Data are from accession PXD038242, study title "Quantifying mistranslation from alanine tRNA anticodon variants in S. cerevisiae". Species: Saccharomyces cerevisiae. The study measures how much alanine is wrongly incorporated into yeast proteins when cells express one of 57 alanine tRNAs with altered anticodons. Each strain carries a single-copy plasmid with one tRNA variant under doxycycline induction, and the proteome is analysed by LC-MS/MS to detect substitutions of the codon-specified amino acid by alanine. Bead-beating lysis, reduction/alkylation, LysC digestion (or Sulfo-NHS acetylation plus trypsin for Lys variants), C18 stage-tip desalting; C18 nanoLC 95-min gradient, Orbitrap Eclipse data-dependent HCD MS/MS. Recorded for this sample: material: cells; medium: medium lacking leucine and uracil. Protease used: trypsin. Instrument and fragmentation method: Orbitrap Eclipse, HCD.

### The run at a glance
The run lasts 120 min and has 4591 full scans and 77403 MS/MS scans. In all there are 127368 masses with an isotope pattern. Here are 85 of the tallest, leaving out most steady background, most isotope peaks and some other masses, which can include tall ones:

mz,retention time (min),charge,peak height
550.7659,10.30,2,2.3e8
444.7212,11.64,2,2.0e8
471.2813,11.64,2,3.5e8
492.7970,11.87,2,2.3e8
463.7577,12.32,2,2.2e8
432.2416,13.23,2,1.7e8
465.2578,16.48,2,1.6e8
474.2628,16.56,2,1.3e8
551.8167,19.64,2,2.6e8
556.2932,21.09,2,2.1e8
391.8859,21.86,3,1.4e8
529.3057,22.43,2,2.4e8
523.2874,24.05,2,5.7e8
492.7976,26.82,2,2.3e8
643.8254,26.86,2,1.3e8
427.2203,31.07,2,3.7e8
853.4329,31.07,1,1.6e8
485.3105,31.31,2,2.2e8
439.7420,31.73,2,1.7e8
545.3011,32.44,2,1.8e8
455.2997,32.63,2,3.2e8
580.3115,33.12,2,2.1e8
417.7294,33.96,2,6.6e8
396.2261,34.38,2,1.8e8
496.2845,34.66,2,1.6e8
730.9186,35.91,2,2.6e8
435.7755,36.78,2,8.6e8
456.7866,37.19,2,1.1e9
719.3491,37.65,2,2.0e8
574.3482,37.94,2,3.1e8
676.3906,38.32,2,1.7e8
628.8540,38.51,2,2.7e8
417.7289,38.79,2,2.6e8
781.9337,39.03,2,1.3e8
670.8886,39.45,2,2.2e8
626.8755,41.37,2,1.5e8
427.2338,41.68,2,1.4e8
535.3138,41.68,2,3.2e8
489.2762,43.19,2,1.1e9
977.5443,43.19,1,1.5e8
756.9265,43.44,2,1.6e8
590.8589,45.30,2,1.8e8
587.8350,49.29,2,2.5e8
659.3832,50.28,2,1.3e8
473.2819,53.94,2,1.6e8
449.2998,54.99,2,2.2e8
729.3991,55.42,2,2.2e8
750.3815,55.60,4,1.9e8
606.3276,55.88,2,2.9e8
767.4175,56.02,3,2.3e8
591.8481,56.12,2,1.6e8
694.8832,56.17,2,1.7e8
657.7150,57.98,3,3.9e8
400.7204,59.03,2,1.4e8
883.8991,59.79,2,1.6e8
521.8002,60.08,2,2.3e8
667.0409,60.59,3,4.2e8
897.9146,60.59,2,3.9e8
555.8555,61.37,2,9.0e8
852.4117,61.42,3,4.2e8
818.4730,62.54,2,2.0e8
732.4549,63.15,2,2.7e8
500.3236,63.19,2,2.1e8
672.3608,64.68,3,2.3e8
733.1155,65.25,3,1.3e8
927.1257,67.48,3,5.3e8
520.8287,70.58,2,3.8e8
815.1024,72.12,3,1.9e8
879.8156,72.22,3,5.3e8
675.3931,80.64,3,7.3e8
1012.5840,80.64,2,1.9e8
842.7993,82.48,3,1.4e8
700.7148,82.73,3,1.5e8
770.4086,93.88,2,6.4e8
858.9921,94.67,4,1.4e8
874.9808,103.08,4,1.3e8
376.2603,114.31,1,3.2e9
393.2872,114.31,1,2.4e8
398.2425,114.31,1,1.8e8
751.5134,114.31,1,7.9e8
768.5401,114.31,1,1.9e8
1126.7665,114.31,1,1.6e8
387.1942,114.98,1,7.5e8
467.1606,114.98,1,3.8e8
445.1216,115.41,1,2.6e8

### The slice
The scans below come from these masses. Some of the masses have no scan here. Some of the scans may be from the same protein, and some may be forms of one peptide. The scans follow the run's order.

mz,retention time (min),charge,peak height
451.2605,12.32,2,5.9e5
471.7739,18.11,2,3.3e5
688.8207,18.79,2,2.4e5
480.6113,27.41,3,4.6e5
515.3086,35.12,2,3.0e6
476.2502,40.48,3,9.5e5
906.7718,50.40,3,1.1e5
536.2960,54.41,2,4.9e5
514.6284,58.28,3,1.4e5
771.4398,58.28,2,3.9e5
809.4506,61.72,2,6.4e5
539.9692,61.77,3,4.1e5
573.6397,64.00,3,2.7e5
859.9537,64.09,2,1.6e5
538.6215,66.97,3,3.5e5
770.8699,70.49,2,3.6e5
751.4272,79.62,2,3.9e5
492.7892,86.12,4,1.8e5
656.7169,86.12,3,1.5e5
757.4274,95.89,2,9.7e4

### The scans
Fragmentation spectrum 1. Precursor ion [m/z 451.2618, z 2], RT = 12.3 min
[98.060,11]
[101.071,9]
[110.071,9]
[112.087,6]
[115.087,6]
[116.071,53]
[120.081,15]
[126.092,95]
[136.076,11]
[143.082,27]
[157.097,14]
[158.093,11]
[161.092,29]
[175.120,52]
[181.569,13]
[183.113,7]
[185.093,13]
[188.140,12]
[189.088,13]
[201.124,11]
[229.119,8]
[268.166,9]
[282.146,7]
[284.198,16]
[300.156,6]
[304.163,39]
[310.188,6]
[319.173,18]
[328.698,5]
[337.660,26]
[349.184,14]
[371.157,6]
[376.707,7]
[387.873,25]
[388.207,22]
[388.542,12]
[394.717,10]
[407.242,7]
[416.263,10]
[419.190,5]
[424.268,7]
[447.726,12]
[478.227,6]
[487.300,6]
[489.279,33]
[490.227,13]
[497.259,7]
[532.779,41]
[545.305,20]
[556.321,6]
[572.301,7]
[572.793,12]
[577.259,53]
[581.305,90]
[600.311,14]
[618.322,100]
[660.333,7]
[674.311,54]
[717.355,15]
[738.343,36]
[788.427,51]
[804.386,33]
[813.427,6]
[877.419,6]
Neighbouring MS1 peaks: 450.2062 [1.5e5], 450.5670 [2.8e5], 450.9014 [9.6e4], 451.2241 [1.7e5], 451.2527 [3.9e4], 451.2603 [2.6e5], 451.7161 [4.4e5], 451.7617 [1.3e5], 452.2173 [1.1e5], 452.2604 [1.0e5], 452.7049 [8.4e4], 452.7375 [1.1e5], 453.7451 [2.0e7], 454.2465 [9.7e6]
Best candidate: LK[Acetyl]EK[Acetyl]GSR
Certainty: fairly confident
Protein: ISWI chromatin-remodeling complex ATPase ISW2 (ISW2, Q08773)
Peak identities: 112.09 imm. R-17, 126.09 imm. K(ac)-17, 158.09 y1-17, 175.12 y1, 284.20 b2, 319.17 y3, 394.72 y6^2, 489.28 y4, 600.31 y5-18, 618.32 y5, 788.43 y6

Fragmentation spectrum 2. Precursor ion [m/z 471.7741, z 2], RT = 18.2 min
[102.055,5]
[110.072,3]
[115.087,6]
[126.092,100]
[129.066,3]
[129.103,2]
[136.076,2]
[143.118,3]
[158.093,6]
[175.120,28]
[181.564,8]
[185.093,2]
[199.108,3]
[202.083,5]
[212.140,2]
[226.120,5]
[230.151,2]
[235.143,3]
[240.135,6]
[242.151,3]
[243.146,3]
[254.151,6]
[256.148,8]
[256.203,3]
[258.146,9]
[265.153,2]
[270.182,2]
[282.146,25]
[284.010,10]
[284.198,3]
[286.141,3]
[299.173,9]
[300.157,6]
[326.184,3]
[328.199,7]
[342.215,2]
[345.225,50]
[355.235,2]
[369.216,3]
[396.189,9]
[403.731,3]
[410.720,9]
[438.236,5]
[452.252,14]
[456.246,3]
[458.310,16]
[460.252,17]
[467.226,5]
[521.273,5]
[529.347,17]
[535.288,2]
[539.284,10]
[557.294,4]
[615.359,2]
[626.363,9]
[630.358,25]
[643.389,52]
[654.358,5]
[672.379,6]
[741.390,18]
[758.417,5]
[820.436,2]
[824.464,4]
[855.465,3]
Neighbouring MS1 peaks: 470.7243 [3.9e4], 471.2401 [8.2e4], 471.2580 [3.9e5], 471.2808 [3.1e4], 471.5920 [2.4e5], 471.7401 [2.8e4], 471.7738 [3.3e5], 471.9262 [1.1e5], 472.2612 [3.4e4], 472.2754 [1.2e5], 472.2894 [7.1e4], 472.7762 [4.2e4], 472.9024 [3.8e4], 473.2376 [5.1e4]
Best candidate: EK[Acetyl]NALK[Acetyl]R
Certainty: fairly confident
Protein: ISWI chromatin-remodeling complex ATPase ISW2 (ISW2, Q08773)
Peak identities: 102.06 a1, 126.09 imm. K(ac)-17, 143.12 imm. K(ac), 158.09 y1-17, 175.12 y1, 282.15 b2-18, 299.17 internal NAL, 300.16 b2, 328.20 y2-17, 345.23 y2, 355.24 internal ALK[Acetyl], 396.19 b3-18, 458.31 y3, 467.23 b4-18, 529.35 y4, 626.36 y5-17, 643.39 y5

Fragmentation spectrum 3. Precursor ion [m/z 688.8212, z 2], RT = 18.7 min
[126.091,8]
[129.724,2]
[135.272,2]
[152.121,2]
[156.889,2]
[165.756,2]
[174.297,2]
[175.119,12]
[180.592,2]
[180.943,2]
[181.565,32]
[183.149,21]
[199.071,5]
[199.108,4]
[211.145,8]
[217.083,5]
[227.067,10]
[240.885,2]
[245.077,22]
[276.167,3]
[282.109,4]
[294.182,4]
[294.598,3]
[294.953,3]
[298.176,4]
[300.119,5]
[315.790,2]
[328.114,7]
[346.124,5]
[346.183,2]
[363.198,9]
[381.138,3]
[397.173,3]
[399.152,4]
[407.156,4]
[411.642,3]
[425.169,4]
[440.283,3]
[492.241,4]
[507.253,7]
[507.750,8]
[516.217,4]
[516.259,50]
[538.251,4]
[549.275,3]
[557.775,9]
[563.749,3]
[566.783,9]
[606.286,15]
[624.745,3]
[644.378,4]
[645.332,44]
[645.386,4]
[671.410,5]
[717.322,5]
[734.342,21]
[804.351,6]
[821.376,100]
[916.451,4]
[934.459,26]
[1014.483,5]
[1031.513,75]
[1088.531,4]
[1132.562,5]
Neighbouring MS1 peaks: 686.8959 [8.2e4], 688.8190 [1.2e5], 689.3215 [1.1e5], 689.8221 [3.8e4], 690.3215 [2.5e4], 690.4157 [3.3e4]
Best candidate: EDTPLSQNESTR
Certainty: confident
Protein: ISWI chromatin-remodeling complex ATPase ISW2 (ISW2, Q08773)
Peak identities: 175.12 y1, 183.15 internal PL-28, 199.11 internal TP, 211.15 internal PL, 217.08 a2, 227.07 b2-18, 245.08 b2, 276.17 y2, 298.18 internal PLS, 328.11 b3-18, 346.12 b3, 363.20 y3, 425.17 b4-18, 492.24 y4, 507.25 y9-18^2, 507.75 y9-17^2, 516.26 y9^2, 538.25 b5-18, 557.78 y10-18^2, 566.78 y10^2, 606.29 y5, 717.32 y6-17, 734.34 y6, 804.35 y7-17, 821.38 y7, 916.45 y8-18, 934.46 y8, 1014.48 y9-17, 1031.51 y9, 1132.56 y10

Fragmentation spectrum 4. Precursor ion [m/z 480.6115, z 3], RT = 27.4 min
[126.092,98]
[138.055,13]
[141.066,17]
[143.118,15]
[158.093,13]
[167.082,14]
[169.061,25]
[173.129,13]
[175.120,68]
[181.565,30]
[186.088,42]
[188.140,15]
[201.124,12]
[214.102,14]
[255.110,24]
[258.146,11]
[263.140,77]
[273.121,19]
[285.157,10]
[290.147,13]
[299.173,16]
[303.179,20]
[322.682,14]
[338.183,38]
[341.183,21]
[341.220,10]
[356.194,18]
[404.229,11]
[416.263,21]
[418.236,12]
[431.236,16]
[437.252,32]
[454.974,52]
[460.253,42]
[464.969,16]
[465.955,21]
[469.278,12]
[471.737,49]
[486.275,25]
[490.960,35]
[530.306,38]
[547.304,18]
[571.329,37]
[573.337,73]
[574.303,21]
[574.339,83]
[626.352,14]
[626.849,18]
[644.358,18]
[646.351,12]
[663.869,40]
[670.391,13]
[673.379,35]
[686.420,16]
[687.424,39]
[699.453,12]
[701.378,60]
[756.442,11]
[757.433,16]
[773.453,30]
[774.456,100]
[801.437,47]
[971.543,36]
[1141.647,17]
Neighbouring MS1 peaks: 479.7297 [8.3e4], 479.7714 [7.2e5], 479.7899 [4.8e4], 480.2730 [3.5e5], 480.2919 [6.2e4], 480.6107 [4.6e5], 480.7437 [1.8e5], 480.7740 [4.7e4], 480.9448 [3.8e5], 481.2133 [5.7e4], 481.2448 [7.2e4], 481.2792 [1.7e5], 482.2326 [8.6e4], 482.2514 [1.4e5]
Best candidate: IGQK[Acetyl]K[Acetyl]QVHVYR
Certainty: fairly confident
Protein: ISWI chromatin-remodeling complex ATPase ISW2 (ISW2, Q08773)
Peak identities: 126.09 imm. K(ac)-17, 143.12 a2, 158.09 y1-17, 175.12 y1, 299.17 b3, 338.18 y2, 356.19 internal GQK[Acetyl], 437.25 y3, 469.28 b4, 486.28 y7^2, 571.33 y8^2, 626.85 y9-17^2, 663.87 y10^2, 673.38 y5, 801.44 y6, 971.54 y7, 1141.65 y8

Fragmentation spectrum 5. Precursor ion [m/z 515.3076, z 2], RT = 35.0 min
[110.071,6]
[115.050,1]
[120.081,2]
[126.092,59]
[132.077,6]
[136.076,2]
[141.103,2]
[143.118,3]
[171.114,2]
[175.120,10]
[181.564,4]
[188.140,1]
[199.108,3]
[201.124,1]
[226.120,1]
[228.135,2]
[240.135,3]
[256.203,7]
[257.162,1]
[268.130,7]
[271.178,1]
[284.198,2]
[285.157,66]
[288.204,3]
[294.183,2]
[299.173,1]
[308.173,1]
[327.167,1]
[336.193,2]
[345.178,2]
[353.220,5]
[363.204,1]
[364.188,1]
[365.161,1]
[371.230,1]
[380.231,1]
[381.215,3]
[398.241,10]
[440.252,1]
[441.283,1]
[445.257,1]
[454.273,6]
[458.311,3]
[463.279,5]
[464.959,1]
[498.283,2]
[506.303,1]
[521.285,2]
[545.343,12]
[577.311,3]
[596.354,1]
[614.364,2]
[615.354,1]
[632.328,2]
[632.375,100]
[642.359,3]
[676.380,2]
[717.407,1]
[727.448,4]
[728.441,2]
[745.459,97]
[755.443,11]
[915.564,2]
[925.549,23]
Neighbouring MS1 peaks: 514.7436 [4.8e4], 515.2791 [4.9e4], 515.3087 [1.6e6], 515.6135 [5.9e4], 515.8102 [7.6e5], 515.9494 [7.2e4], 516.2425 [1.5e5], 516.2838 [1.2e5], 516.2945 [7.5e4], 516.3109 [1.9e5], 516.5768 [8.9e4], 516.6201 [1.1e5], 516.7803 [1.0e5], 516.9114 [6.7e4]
Best candidate: NK[Acetyl]ISSK[Acetyl]LR
Certainty: fairly confident
Protein: Ribosome biogenesis protein MAK21 (MAK21, Q12176)
Peak identities: 126.09 imm. K(ac)-17, 143.12 imm. K(ac), 175.12 y1, 201.12 internal IS, 256.20 internal K[Acetyl]I-28, 257.16 a2, 268.13 b2-17, 271.18 y2-17, 284.20 internal K[Acetyl]I, 285.16 b2, 288.20 y2, 327.17 internal SSK[Acetyl]-18, 345.18 internal SSK[Acetyl], 353.22 internal K[Acetyl]IS-18, 371.23 internal K[Acetyl]IS, 380.23 b3-18, 381.22 b3-17, 398.24 b3, 441.28 y3-17, 458.31 y3, 506.30 prec-18^2, 545.34 y4, 614.36 y5-18, 615.35 y5-17, 632.38 y5, 727.45 y6-18, 745.46 y6, 915.56 y7

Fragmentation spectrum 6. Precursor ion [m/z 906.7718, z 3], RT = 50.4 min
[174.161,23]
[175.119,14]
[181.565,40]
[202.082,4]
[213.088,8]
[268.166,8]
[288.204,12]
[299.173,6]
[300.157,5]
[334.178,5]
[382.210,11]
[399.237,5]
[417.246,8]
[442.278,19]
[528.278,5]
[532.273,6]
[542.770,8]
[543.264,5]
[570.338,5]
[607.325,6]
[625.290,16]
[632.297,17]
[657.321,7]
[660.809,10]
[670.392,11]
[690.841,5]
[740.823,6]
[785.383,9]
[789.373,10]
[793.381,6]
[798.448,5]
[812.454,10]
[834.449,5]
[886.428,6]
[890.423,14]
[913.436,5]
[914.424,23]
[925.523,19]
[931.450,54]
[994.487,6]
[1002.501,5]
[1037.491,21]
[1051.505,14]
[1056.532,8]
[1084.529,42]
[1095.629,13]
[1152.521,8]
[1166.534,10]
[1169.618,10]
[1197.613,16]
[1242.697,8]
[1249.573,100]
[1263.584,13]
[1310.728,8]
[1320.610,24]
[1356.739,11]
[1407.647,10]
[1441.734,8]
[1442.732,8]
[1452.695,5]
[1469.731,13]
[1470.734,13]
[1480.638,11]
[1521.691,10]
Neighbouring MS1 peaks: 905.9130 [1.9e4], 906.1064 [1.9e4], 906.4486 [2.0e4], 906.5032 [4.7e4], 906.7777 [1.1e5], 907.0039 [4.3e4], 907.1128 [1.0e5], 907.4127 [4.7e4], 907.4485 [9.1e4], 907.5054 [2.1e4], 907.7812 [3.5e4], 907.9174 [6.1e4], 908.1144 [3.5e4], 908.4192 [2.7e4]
Best candidate: RIEEEQEK[Acetyl]INSAPDFTQEDELR
Certainty: confident
Protein: ISWI chromatin-remodeling complex ATPase ISW2 (ISW2, Q08773)
Peak identities: 175.12 y1, 202.08 internal NS, 213.09 internal PD, 288.20 y2, 300.16 internal EK[Acetyl], 382.21 b3-17, 399.24 b3, 417.25 y3, 528.28 b4, 532.27 y4, 542.77 b8^2, 625.29 y10^2, 657.32 b5, 660.81 y11^2, 690.84 b11-18^2, 785.38 b6, 789.37 y6, 886.43 a7, 890.42 y7, 914.42 b7, 1037.49 y8, 1056.53 a8, 1084.53 b8, 1152.52 y9, 1169.62 a9, 1197.61 b9, 1249.57 y10, 1263.58 b21-18^2, 1320.61 y11, 1407.65 y12, 1441.73 a12, 1442.73 a12+i, 1452.70 b12-17, 1469.73 b12, 1470.73 b12+i, 1521.69 y13

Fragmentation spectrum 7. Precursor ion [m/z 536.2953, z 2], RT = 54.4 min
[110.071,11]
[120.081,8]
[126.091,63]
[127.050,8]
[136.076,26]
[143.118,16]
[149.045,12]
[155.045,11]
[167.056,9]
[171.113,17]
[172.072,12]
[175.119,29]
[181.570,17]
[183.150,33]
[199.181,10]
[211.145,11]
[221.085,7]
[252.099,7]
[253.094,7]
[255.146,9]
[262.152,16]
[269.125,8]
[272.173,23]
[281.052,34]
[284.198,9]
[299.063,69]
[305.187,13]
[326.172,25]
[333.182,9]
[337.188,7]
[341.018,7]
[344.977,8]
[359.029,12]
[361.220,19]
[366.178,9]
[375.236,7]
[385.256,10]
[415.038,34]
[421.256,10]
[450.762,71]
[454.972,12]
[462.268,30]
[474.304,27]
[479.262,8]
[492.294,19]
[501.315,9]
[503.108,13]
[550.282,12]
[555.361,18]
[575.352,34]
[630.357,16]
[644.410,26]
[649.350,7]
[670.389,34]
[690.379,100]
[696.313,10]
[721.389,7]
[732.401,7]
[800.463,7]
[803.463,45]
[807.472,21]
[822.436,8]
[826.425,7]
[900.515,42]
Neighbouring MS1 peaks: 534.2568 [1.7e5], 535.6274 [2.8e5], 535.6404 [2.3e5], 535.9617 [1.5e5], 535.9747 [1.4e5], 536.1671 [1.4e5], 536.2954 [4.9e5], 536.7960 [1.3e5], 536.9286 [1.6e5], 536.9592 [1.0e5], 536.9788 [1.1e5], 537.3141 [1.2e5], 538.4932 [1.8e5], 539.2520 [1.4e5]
Best candidate: GNPLDLSSLR
Certainty: confident
Protein: Ribosome biogenesis protein MAK21 (MAK21, Q12176)
Peak identities: 155.05 b2-17, 172.07 b2, 175.12 y1, 252.10 b3-17, 269.13 b3, 326.17 internal PLD, 375.24 y3, 450.76 y8^2, 462.27 y4, 575.35 y5, 690.38 y6, 803.46 y7, 900.52 y8

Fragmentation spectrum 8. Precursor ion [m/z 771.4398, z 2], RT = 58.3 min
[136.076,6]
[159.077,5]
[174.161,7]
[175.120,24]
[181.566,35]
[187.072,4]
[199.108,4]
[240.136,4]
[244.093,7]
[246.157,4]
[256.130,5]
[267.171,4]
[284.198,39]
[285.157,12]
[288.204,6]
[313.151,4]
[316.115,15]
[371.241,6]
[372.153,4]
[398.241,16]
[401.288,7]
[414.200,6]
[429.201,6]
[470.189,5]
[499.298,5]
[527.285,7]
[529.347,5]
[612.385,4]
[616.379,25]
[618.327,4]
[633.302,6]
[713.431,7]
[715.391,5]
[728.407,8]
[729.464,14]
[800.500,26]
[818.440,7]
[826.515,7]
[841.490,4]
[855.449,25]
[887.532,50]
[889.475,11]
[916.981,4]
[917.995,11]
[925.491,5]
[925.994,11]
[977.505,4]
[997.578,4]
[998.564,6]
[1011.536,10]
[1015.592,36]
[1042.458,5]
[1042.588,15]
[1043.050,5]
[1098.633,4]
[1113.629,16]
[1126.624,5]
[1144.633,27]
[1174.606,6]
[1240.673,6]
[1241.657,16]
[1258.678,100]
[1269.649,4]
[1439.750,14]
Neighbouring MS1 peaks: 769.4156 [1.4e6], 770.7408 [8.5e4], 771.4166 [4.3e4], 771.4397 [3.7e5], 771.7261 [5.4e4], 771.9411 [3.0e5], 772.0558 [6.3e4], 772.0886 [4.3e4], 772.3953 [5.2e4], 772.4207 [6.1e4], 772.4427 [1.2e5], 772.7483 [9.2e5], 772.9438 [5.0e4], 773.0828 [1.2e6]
Best candidate: IK[Acetyl]NEQSALSQIIR
Certainty: confident
Protein: ISWI chromatin-remodeling complex ATPase ISW2 (ISW2, Q08773)
Peak identities: 159.08 internal SA, 175.12 y1, 244.09 internal NE, 267.17 b2-17, 284.20 b2, 285.16 internal K[Acetyl]N, 288.20 y2, 372.15 internal NEQ, 398.24 b3, 401.29 y3, 414.20 internal K[Acetyl]NE, 499.30 y9-18^2, 527.29 b4, 529.35 y4, 616.38 y5, 729.46 y6, 800.50 y7, 887.53 y8, 997.58 y9-18, 998.56 y9-17, 1015.59 y9, 1126.62 y10-18, 1144.63 y10, 1240.67 y11-18, 1241.66 y11-17, 1258.68 y11
Looks chimeric with: DAEIASEITIQPVR/2 at m/z 771.41, with 187.07 b2, 316.12 b3, 371.24 y3, 429.20 b4, 612.39 y5, 713.43 y6, 826.52 y7, 1042.59 y9, 1113.63 y10

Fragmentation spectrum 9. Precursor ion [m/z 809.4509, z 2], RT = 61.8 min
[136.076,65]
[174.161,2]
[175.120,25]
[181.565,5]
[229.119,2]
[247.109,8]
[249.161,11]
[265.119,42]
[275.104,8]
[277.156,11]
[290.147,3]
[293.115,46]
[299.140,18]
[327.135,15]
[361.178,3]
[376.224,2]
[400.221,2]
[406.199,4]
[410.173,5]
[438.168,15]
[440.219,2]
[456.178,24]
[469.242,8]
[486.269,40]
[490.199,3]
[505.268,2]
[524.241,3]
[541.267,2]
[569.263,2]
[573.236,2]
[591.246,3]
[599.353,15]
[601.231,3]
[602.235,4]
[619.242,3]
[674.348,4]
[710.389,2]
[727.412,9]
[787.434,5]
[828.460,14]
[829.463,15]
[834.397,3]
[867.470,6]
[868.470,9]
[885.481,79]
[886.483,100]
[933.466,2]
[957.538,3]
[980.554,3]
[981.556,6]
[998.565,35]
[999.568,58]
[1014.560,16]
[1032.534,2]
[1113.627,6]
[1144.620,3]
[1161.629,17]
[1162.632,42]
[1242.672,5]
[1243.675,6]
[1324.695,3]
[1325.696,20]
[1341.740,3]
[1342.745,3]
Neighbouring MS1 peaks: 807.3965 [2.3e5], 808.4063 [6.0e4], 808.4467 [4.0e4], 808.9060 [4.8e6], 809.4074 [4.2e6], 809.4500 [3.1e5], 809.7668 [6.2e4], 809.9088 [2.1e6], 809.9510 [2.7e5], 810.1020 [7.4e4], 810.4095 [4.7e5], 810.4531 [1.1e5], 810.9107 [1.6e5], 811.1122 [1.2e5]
Best candidate: YLVEVGK[Acetyl]IEEAK[Acetyl]R
Certainty: leaning
Protein: Low-affinity glucose transporter HXT4 (HXT4, P32467) (or a close relative), if the peptide is right
Peak identities: 136.08 imm. Y, 175.12 y1, 249.16 a2, 277.16 b2, 376.22 b3, 505.27 b4, 674.35 y5, 787.43 y6, 957.54 y7, 1014.56 y8, 1113.63 y9, 1242.67 y10, 1243.68 y10+i, 1341.74 y11, 1342.75 y11+i

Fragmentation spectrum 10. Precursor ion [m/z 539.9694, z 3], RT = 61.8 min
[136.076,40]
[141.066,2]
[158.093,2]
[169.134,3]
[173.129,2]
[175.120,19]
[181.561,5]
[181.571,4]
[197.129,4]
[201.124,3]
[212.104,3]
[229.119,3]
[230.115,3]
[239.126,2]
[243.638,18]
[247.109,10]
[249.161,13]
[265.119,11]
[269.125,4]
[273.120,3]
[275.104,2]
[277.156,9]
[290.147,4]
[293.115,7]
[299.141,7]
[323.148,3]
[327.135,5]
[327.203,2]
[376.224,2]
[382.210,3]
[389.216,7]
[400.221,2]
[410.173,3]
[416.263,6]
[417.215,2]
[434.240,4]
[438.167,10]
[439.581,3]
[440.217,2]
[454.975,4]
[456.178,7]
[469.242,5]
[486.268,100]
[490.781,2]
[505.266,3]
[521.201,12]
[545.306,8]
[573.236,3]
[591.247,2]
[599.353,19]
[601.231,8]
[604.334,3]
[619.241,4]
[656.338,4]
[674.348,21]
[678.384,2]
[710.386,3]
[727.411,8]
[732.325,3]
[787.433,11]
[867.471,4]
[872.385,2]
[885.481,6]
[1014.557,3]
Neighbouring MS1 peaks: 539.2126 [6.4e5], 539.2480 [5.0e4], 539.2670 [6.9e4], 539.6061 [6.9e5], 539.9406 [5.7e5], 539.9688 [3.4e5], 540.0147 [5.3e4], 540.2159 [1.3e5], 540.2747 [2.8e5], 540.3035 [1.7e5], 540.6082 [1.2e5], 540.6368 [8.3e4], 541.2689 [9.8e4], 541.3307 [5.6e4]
Best candidate: YLVEVGK[Acetyl]IEEAK[Acetyl]R
Certainty: fairly confident
Protein: Low-affinity glucose transporter HXT4 (HXT4, P32467) (or a close relative)
Peak identities: 136.08 imm. Y, 158.09 y1-17, 175.12 y1, 249.16 a2, 277.16 b2, 327.20 internal VGK[Acetyl], 376.22 b3, 416.26 y3, 505.27 b4, 545.31 y4, 604.33 b5, 656.34 y5-18, 674.35 y5, 787.43 y6, 1014.56 y8

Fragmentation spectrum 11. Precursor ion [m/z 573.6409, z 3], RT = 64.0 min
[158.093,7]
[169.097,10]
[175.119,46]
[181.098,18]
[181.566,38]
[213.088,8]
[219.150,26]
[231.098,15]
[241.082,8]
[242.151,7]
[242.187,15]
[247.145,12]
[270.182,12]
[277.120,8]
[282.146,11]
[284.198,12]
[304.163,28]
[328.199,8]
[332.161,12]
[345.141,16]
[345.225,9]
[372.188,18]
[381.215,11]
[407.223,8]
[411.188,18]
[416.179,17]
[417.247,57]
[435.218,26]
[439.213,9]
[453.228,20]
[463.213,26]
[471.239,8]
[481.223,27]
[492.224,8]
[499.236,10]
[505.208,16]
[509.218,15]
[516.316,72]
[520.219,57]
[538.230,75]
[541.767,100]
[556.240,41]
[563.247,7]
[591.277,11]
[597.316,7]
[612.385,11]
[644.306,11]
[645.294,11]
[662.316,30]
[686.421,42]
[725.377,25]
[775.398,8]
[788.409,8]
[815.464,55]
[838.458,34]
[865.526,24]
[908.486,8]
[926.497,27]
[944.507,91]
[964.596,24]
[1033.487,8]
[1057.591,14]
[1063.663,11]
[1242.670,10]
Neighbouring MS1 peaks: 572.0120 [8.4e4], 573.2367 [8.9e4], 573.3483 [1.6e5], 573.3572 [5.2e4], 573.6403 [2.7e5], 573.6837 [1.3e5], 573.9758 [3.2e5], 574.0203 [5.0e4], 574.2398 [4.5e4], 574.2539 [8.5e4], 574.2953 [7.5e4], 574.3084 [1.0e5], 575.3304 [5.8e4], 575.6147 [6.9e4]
Best candidate: FVTENAIEEK[Acetyl]VIER
Certainty: confident
Protein: ISWI chromatin-remodeling complex ATPase ISW2 (ISW2, Q08773)
Peak identities: 158.09 y1-17, 175.12 y1, 219.15 a2, 247.15 b2, 304.16 y2, 345.14 internal TEN, 416.18 internal TENA, 417.25 y3, 516.32 y4, 591.28 b5, 644.31 b6-18, 645.29 b6-17, 662.32 b6, 686.42 y5, 775.40 b7, 815.46 y6, 926.50 y7-18, 944.51 y7, 1033.49 b9, 1057.59 y8, 1242.67 y10

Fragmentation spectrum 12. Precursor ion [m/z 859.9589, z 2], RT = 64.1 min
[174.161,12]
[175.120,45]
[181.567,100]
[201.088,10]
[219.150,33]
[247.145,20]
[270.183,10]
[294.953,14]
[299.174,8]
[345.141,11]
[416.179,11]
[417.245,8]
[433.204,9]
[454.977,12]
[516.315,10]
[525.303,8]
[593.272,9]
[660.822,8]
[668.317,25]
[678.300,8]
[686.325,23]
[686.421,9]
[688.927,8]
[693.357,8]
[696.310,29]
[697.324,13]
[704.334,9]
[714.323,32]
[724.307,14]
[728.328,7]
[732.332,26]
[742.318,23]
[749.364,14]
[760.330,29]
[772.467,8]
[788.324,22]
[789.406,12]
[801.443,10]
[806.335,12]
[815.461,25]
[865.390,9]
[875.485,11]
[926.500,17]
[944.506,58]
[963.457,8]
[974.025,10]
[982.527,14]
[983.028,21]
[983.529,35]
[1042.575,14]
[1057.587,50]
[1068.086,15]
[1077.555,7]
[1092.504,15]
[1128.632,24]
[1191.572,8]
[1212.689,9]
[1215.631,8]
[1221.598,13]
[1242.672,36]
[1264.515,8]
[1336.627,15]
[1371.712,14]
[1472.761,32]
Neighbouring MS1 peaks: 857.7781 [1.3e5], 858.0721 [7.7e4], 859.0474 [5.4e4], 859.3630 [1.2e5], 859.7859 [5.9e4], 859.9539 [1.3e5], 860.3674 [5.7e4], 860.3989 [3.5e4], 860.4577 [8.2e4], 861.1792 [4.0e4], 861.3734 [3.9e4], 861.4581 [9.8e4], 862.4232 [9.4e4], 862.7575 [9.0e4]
The same neutral mass as scan 11, in a different charge state and at about the same time. Recurring here: scan 11's y1, y3, y4, y5, y6, y7, y8 and y10.
Best candidate: FVTENAIEEK[Acetyl]VIER
Certainty: confident
Protein: ISWI chromatin-remodeling complex ATPase ISW2 (ISW2, Q08773)
Peak identities: 175.12 y1, 219.15 a2, 247.15 b2, 299.17 internal NAI, 345.14 internal TEN, 416.18 internal TENA, 417.25 y3, 516.32 y4, 686.42 y5, 815.46 y6, 926.50 y7-18, 944.51 y7, 1057.59 y8, 1128.63 y9, 1242.67 y10, 1371.71 y11, 1472.76 y12

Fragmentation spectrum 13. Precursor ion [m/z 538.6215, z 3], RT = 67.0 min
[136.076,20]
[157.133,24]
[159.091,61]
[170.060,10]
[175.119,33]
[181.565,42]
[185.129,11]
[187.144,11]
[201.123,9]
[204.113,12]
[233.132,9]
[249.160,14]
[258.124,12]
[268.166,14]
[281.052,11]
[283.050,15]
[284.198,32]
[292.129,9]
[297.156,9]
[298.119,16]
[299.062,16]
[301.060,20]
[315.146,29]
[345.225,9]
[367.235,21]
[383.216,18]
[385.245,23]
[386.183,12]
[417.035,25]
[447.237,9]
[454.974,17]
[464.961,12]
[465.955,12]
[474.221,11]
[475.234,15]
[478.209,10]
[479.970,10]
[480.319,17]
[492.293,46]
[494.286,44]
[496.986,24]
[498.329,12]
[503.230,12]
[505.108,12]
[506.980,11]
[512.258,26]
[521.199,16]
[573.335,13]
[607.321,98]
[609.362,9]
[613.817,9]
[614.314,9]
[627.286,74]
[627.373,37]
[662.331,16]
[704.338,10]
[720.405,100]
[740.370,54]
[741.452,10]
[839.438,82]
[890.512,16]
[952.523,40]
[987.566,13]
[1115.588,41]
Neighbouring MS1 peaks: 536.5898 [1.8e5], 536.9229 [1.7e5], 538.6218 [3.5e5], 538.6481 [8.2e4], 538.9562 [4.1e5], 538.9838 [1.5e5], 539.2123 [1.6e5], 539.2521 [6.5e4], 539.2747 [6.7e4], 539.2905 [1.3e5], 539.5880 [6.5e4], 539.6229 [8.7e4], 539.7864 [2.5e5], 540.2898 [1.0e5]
Best candidate: LAWQYIVIDEAHR
Certainty: confident
Protein: ISWI chromatin-remodeling complex ATPase ISW2 (ISW2, Q08773)
Peak identities: 136.08 imm. Y, 157.13 a2, 159.09 imm. W, 175.12 y1, 185.13 b2, 383.22 y3, 386.18 internal AWQ, 478.21 internal WQY, 512.26 y4, 613.82 y10-17^2, 614.31 y10-17^2+i, 627.29 y5, 662.33 b5, 740.37 y6, 839.44 y7, 952.52 y8, 987.57 b8, 1115.59 y9

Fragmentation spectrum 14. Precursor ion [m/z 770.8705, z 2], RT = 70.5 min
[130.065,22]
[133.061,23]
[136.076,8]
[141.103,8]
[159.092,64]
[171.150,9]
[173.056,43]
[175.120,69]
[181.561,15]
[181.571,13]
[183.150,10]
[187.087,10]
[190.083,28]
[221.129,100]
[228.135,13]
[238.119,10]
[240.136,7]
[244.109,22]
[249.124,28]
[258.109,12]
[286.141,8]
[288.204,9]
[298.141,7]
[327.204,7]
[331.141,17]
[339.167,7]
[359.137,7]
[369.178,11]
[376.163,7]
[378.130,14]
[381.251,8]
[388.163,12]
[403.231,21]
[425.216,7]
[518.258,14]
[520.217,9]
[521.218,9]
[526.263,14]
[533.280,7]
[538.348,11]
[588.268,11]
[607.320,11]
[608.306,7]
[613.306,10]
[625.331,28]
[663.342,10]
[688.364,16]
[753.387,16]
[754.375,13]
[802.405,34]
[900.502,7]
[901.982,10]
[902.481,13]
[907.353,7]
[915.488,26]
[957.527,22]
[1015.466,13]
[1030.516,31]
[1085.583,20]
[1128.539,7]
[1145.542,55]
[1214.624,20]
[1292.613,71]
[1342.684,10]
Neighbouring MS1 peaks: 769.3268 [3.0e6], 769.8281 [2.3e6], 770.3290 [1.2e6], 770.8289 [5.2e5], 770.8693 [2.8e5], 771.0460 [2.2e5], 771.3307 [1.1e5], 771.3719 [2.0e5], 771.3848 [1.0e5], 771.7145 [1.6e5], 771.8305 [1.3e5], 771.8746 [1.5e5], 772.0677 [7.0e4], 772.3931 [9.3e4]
Best candidate: TFFDDLNK[Acetyl]DLDR
Certainty: confident
Protein: ATP-dependent RNA helicase DBP6 (DBP6, P53734)
Peak identities: 175.12 y1, 221.13 a2, 249.12 b2, 378.13 internal FDD, 403.23 y3, 518.26 y4, 688.36 y5, 802.41 y6, 915.49 y7, 1030.52 y8, 1145.54 y9, 1292.61 y10

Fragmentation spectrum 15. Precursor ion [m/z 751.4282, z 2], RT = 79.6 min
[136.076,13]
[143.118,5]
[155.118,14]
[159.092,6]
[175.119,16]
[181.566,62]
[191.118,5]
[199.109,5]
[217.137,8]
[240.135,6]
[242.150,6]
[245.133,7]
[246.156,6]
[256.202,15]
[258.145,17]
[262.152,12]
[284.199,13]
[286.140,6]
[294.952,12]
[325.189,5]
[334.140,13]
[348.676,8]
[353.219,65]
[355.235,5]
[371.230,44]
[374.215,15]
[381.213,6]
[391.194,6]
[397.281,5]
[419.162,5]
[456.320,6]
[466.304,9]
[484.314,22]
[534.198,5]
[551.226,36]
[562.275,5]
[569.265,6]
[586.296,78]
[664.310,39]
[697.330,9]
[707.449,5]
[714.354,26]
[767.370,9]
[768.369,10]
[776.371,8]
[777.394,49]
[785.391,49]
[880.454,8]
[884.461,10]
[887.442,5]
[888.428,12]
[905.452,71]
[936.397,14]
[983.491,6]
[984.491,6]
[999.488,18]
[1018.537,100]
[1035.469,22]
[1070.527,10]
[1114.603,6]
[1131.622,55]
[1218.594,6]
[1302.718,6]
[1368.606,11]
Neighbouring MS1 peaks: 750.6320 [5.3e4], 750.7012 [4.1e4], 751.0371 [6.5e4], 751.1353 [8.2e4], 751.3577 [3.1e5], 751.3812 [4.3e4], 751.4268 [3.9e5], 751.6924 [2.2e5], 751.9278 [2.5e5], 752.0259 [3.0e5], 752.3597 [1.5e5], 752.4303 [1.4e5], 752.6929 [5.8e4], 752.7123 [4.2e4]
Best candidate: LSK[Acetyl]LLQLIC[Carbamidomethyl]ESR
Certainty: confident
Protein: ATP-dependent RNA helicase DBP6 (DBP6, P53734)
Peak identities: 143.12 imm. K(ac), 175.12 y1, 240.14 internal SK[Acetyl]-18, 242.15 internal LQ, 256.20 internal K[Acetyl]L-28, 258.15 internal SK[Acetyl], 262.15 y2, 284.20 internal K[Acetyl]L, 353.22 b3-18, 355.24 internal LLQ, 371.23 b3, 391.19 y3, 397.28 internal K[Acetyl]LL, 456.32 a4, 466.30 b4-18, 484.31 b4, 534.20 y4-17, 551.23 y4, 664.31 y5, 707.45 b6-18, 777.39 y6, 887.44 y7-18, 888.43 y7-17, 905.45 y7, 1018.54 y8, 1114.60 y9-17, 1131.62 y9

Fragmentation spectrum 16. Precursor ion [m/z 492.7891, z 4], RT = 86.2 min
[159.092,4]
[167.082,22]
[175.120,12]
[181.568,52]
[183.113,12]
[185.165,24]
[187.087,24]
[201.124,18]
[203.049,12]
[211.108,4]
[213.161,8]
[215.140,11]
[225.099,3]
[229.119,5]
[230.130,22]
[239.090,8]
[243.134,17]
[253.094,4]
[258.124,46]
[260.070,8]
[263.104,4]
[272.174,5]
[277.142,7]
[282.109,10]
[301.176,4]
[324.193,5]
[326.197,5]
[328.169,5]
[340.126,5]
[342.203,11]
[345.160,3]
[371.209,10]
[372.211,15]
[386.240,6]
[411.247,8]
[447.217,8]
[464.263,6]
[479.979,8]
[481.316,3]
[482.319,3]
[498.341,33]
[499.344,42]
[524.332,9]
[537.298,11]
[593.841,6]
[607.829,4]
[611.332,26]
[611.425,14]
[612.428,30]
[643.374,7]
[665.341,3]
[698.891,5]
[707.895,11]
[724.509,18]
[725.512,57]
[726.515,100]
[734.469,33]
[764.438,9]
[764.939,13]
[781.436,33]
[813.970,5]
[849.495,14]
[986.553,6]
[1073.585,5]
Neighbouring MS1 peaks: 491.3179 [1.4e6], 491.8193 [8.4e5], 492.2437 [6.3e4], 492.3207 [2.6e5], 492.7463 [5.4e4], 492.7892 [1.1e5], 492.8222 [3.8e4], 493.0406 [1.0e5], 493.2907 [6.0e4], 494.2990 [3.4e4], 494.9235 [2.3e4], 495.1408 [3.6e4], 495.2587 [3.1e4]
Best candidate: VLEVLEVLSHDPIIHVR
Certainty: confident
Protein: Ribosome biogenesis protein MAK21 (MAK21, Q12176)
Peak identities: 175.12 y1, 185.17 a2, 213.16 b2, 324.19 b3-18, 342.20 b3, 411.25 y3, 524.33 y4, 537.30 y9^2, 593.84 y10^2, 643.37 y11^2, 698.89 y12-18^2, 707.90 y12^2, 734.47 y6, 764.44 y13^2, 764.94 y13^2+i, 813.97 y14^2, 849.50 y7, 986.55 y8, 1073.59 y9

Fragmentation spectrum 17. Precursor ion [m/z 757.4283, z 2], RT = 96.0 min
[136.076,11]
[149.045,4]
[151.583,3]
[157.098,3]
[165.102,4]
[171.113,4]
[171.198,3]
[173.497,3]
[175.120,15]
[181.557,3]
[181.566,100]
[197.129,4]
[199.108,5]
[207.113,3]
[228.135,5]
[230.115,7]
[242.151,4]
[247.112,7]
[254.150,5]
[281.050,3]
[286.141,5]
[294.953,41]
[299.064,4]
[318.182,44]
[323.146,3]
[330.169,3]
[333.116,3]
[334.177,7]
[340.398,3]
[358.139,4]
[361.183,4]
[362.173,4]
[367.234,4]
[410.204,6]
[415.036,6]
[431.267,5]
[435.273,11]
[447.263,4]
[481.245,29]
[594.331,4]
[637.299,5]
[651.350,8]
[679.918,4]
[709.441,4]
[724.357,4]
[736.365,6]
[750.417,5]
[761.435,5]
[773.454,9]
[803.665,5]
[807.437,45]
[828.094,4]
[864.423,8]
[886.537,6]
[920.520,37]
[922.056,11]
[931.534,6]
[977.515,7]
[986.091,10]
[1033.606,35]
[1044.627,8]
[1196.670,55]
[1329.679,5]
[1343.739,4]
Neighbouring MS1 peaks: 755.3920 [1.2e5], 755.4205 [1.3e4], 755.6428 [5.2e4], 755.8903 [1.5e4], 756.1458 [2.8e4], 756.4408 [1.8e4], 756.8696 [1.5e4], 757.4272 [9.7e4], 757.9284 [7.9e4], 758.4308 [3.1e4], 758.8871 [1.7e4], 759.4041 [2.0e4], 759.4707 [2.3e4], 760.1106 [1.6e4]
Best candidate: FK[Acetyl]YLLGVTDLFR
Certainty: confident
Protein: ISWI chromatin-remodeling complex ATPase ISW2 (ISW2, Q08773)
Peak identities: 136.08 imm. Y, 157.10 internal GV, 171.11 internal LG, 175.12 y1, 318.18 b2, 330.17 internal TDL, 334.18 internal K[Acetyl]Y, 435.27 y3, 447.26 internal K[Acetyl]YL, 481.25 b3, 594.33 b4, 651.35 y5, 750.42 y6, 807.44 y7, 920.52 y8, 1033.61 y9, 1196.67 y10

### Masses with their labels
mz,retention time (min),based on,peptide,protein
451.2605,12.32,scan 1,LK[Acetyl]EK[Acetyl]GSR,ISW2
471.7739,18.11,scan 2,EK[Acetyl]NALK[Acetyl]R,ISW2
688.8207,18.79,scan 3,EDTPLSQNESTR,ISW2
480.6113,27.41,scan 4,IGQK[Acetyl]K[Acetyl]QVHVYR,ISW2
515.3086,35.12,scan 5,NK[Acetyl]ISSK[Acetyl]LR,MAK21
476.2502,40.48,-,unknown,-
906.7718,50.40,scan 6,RIEEEQEK[Acetyl]INSAPDFTQEDELR,ISW2
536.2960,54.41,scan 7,GNPLDLSSLR,MAK21
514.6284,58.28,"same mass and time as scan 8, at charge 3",IK[Acetyl]NEQSALSQIIR,ISW2
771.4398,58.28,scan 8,IK[Acetyl]NEQSALSQIIR,ISW2
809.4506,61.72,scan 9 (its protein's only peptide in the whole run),YLVEVGK[Acetyl]IEEAK[Acetyl]R (uncertain),"HXT4 (or a close relative), if the peptide is right (rests on one peptide)"
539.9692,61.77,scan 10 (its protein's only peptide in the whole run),YLVEVGK[Acetyl]IEEAK[Acetyl]R,HXT4 (or a close relative) (rests on one peptide)
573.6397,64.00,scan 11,FVTENAIEEK[Acetyl]VIER,ISW2
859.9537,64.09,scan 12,FVTENAIEEK[Acetyl]VIER,ISW2
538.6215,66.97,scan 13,LAWQYIVIDEAHR,ISW2
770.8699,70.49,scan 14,TFFDDLNK[Acetyl]DLDR,DBP6
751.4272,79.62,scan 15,LSK[Acetyl]LLQLIC[Carbamidomethyl]ESR,DBP6
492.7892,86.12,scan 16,VLEVLEVLSHDPIIHVR,MAK21
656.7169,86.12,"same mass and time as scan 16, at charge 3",VLEVLEVLSHDPIIHVR,MAK21
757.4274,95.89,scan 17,FK[Acetyl]YLLGVTDLFR,ISW2

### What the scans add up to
- Scans 1, 2, 3, 4, 6, 8, 11, 12, 13 and 17: 9 peptides of ISWI chromatin-remodeling complex ATPase ISW2 (ISW2, Q08773). These scans cover residues 91-102, 297-329, 502-508, 603-627, 858-879 and 1077-1088 of its 1120 residues.
- Scans 5, 7 and 16: 3 peptides of Ribosome biogenesis protein MAK21 (MAK21, Q12176). These scans cover residues 6-23 and 375-391 of its 1025 residues.
- Scans 14 and 15: 2 peptides of ATP-dependent RNA helicase DBP6 (DBP6, P53734). These scans cover residues 464-475 and 579-590 of its 629 residues.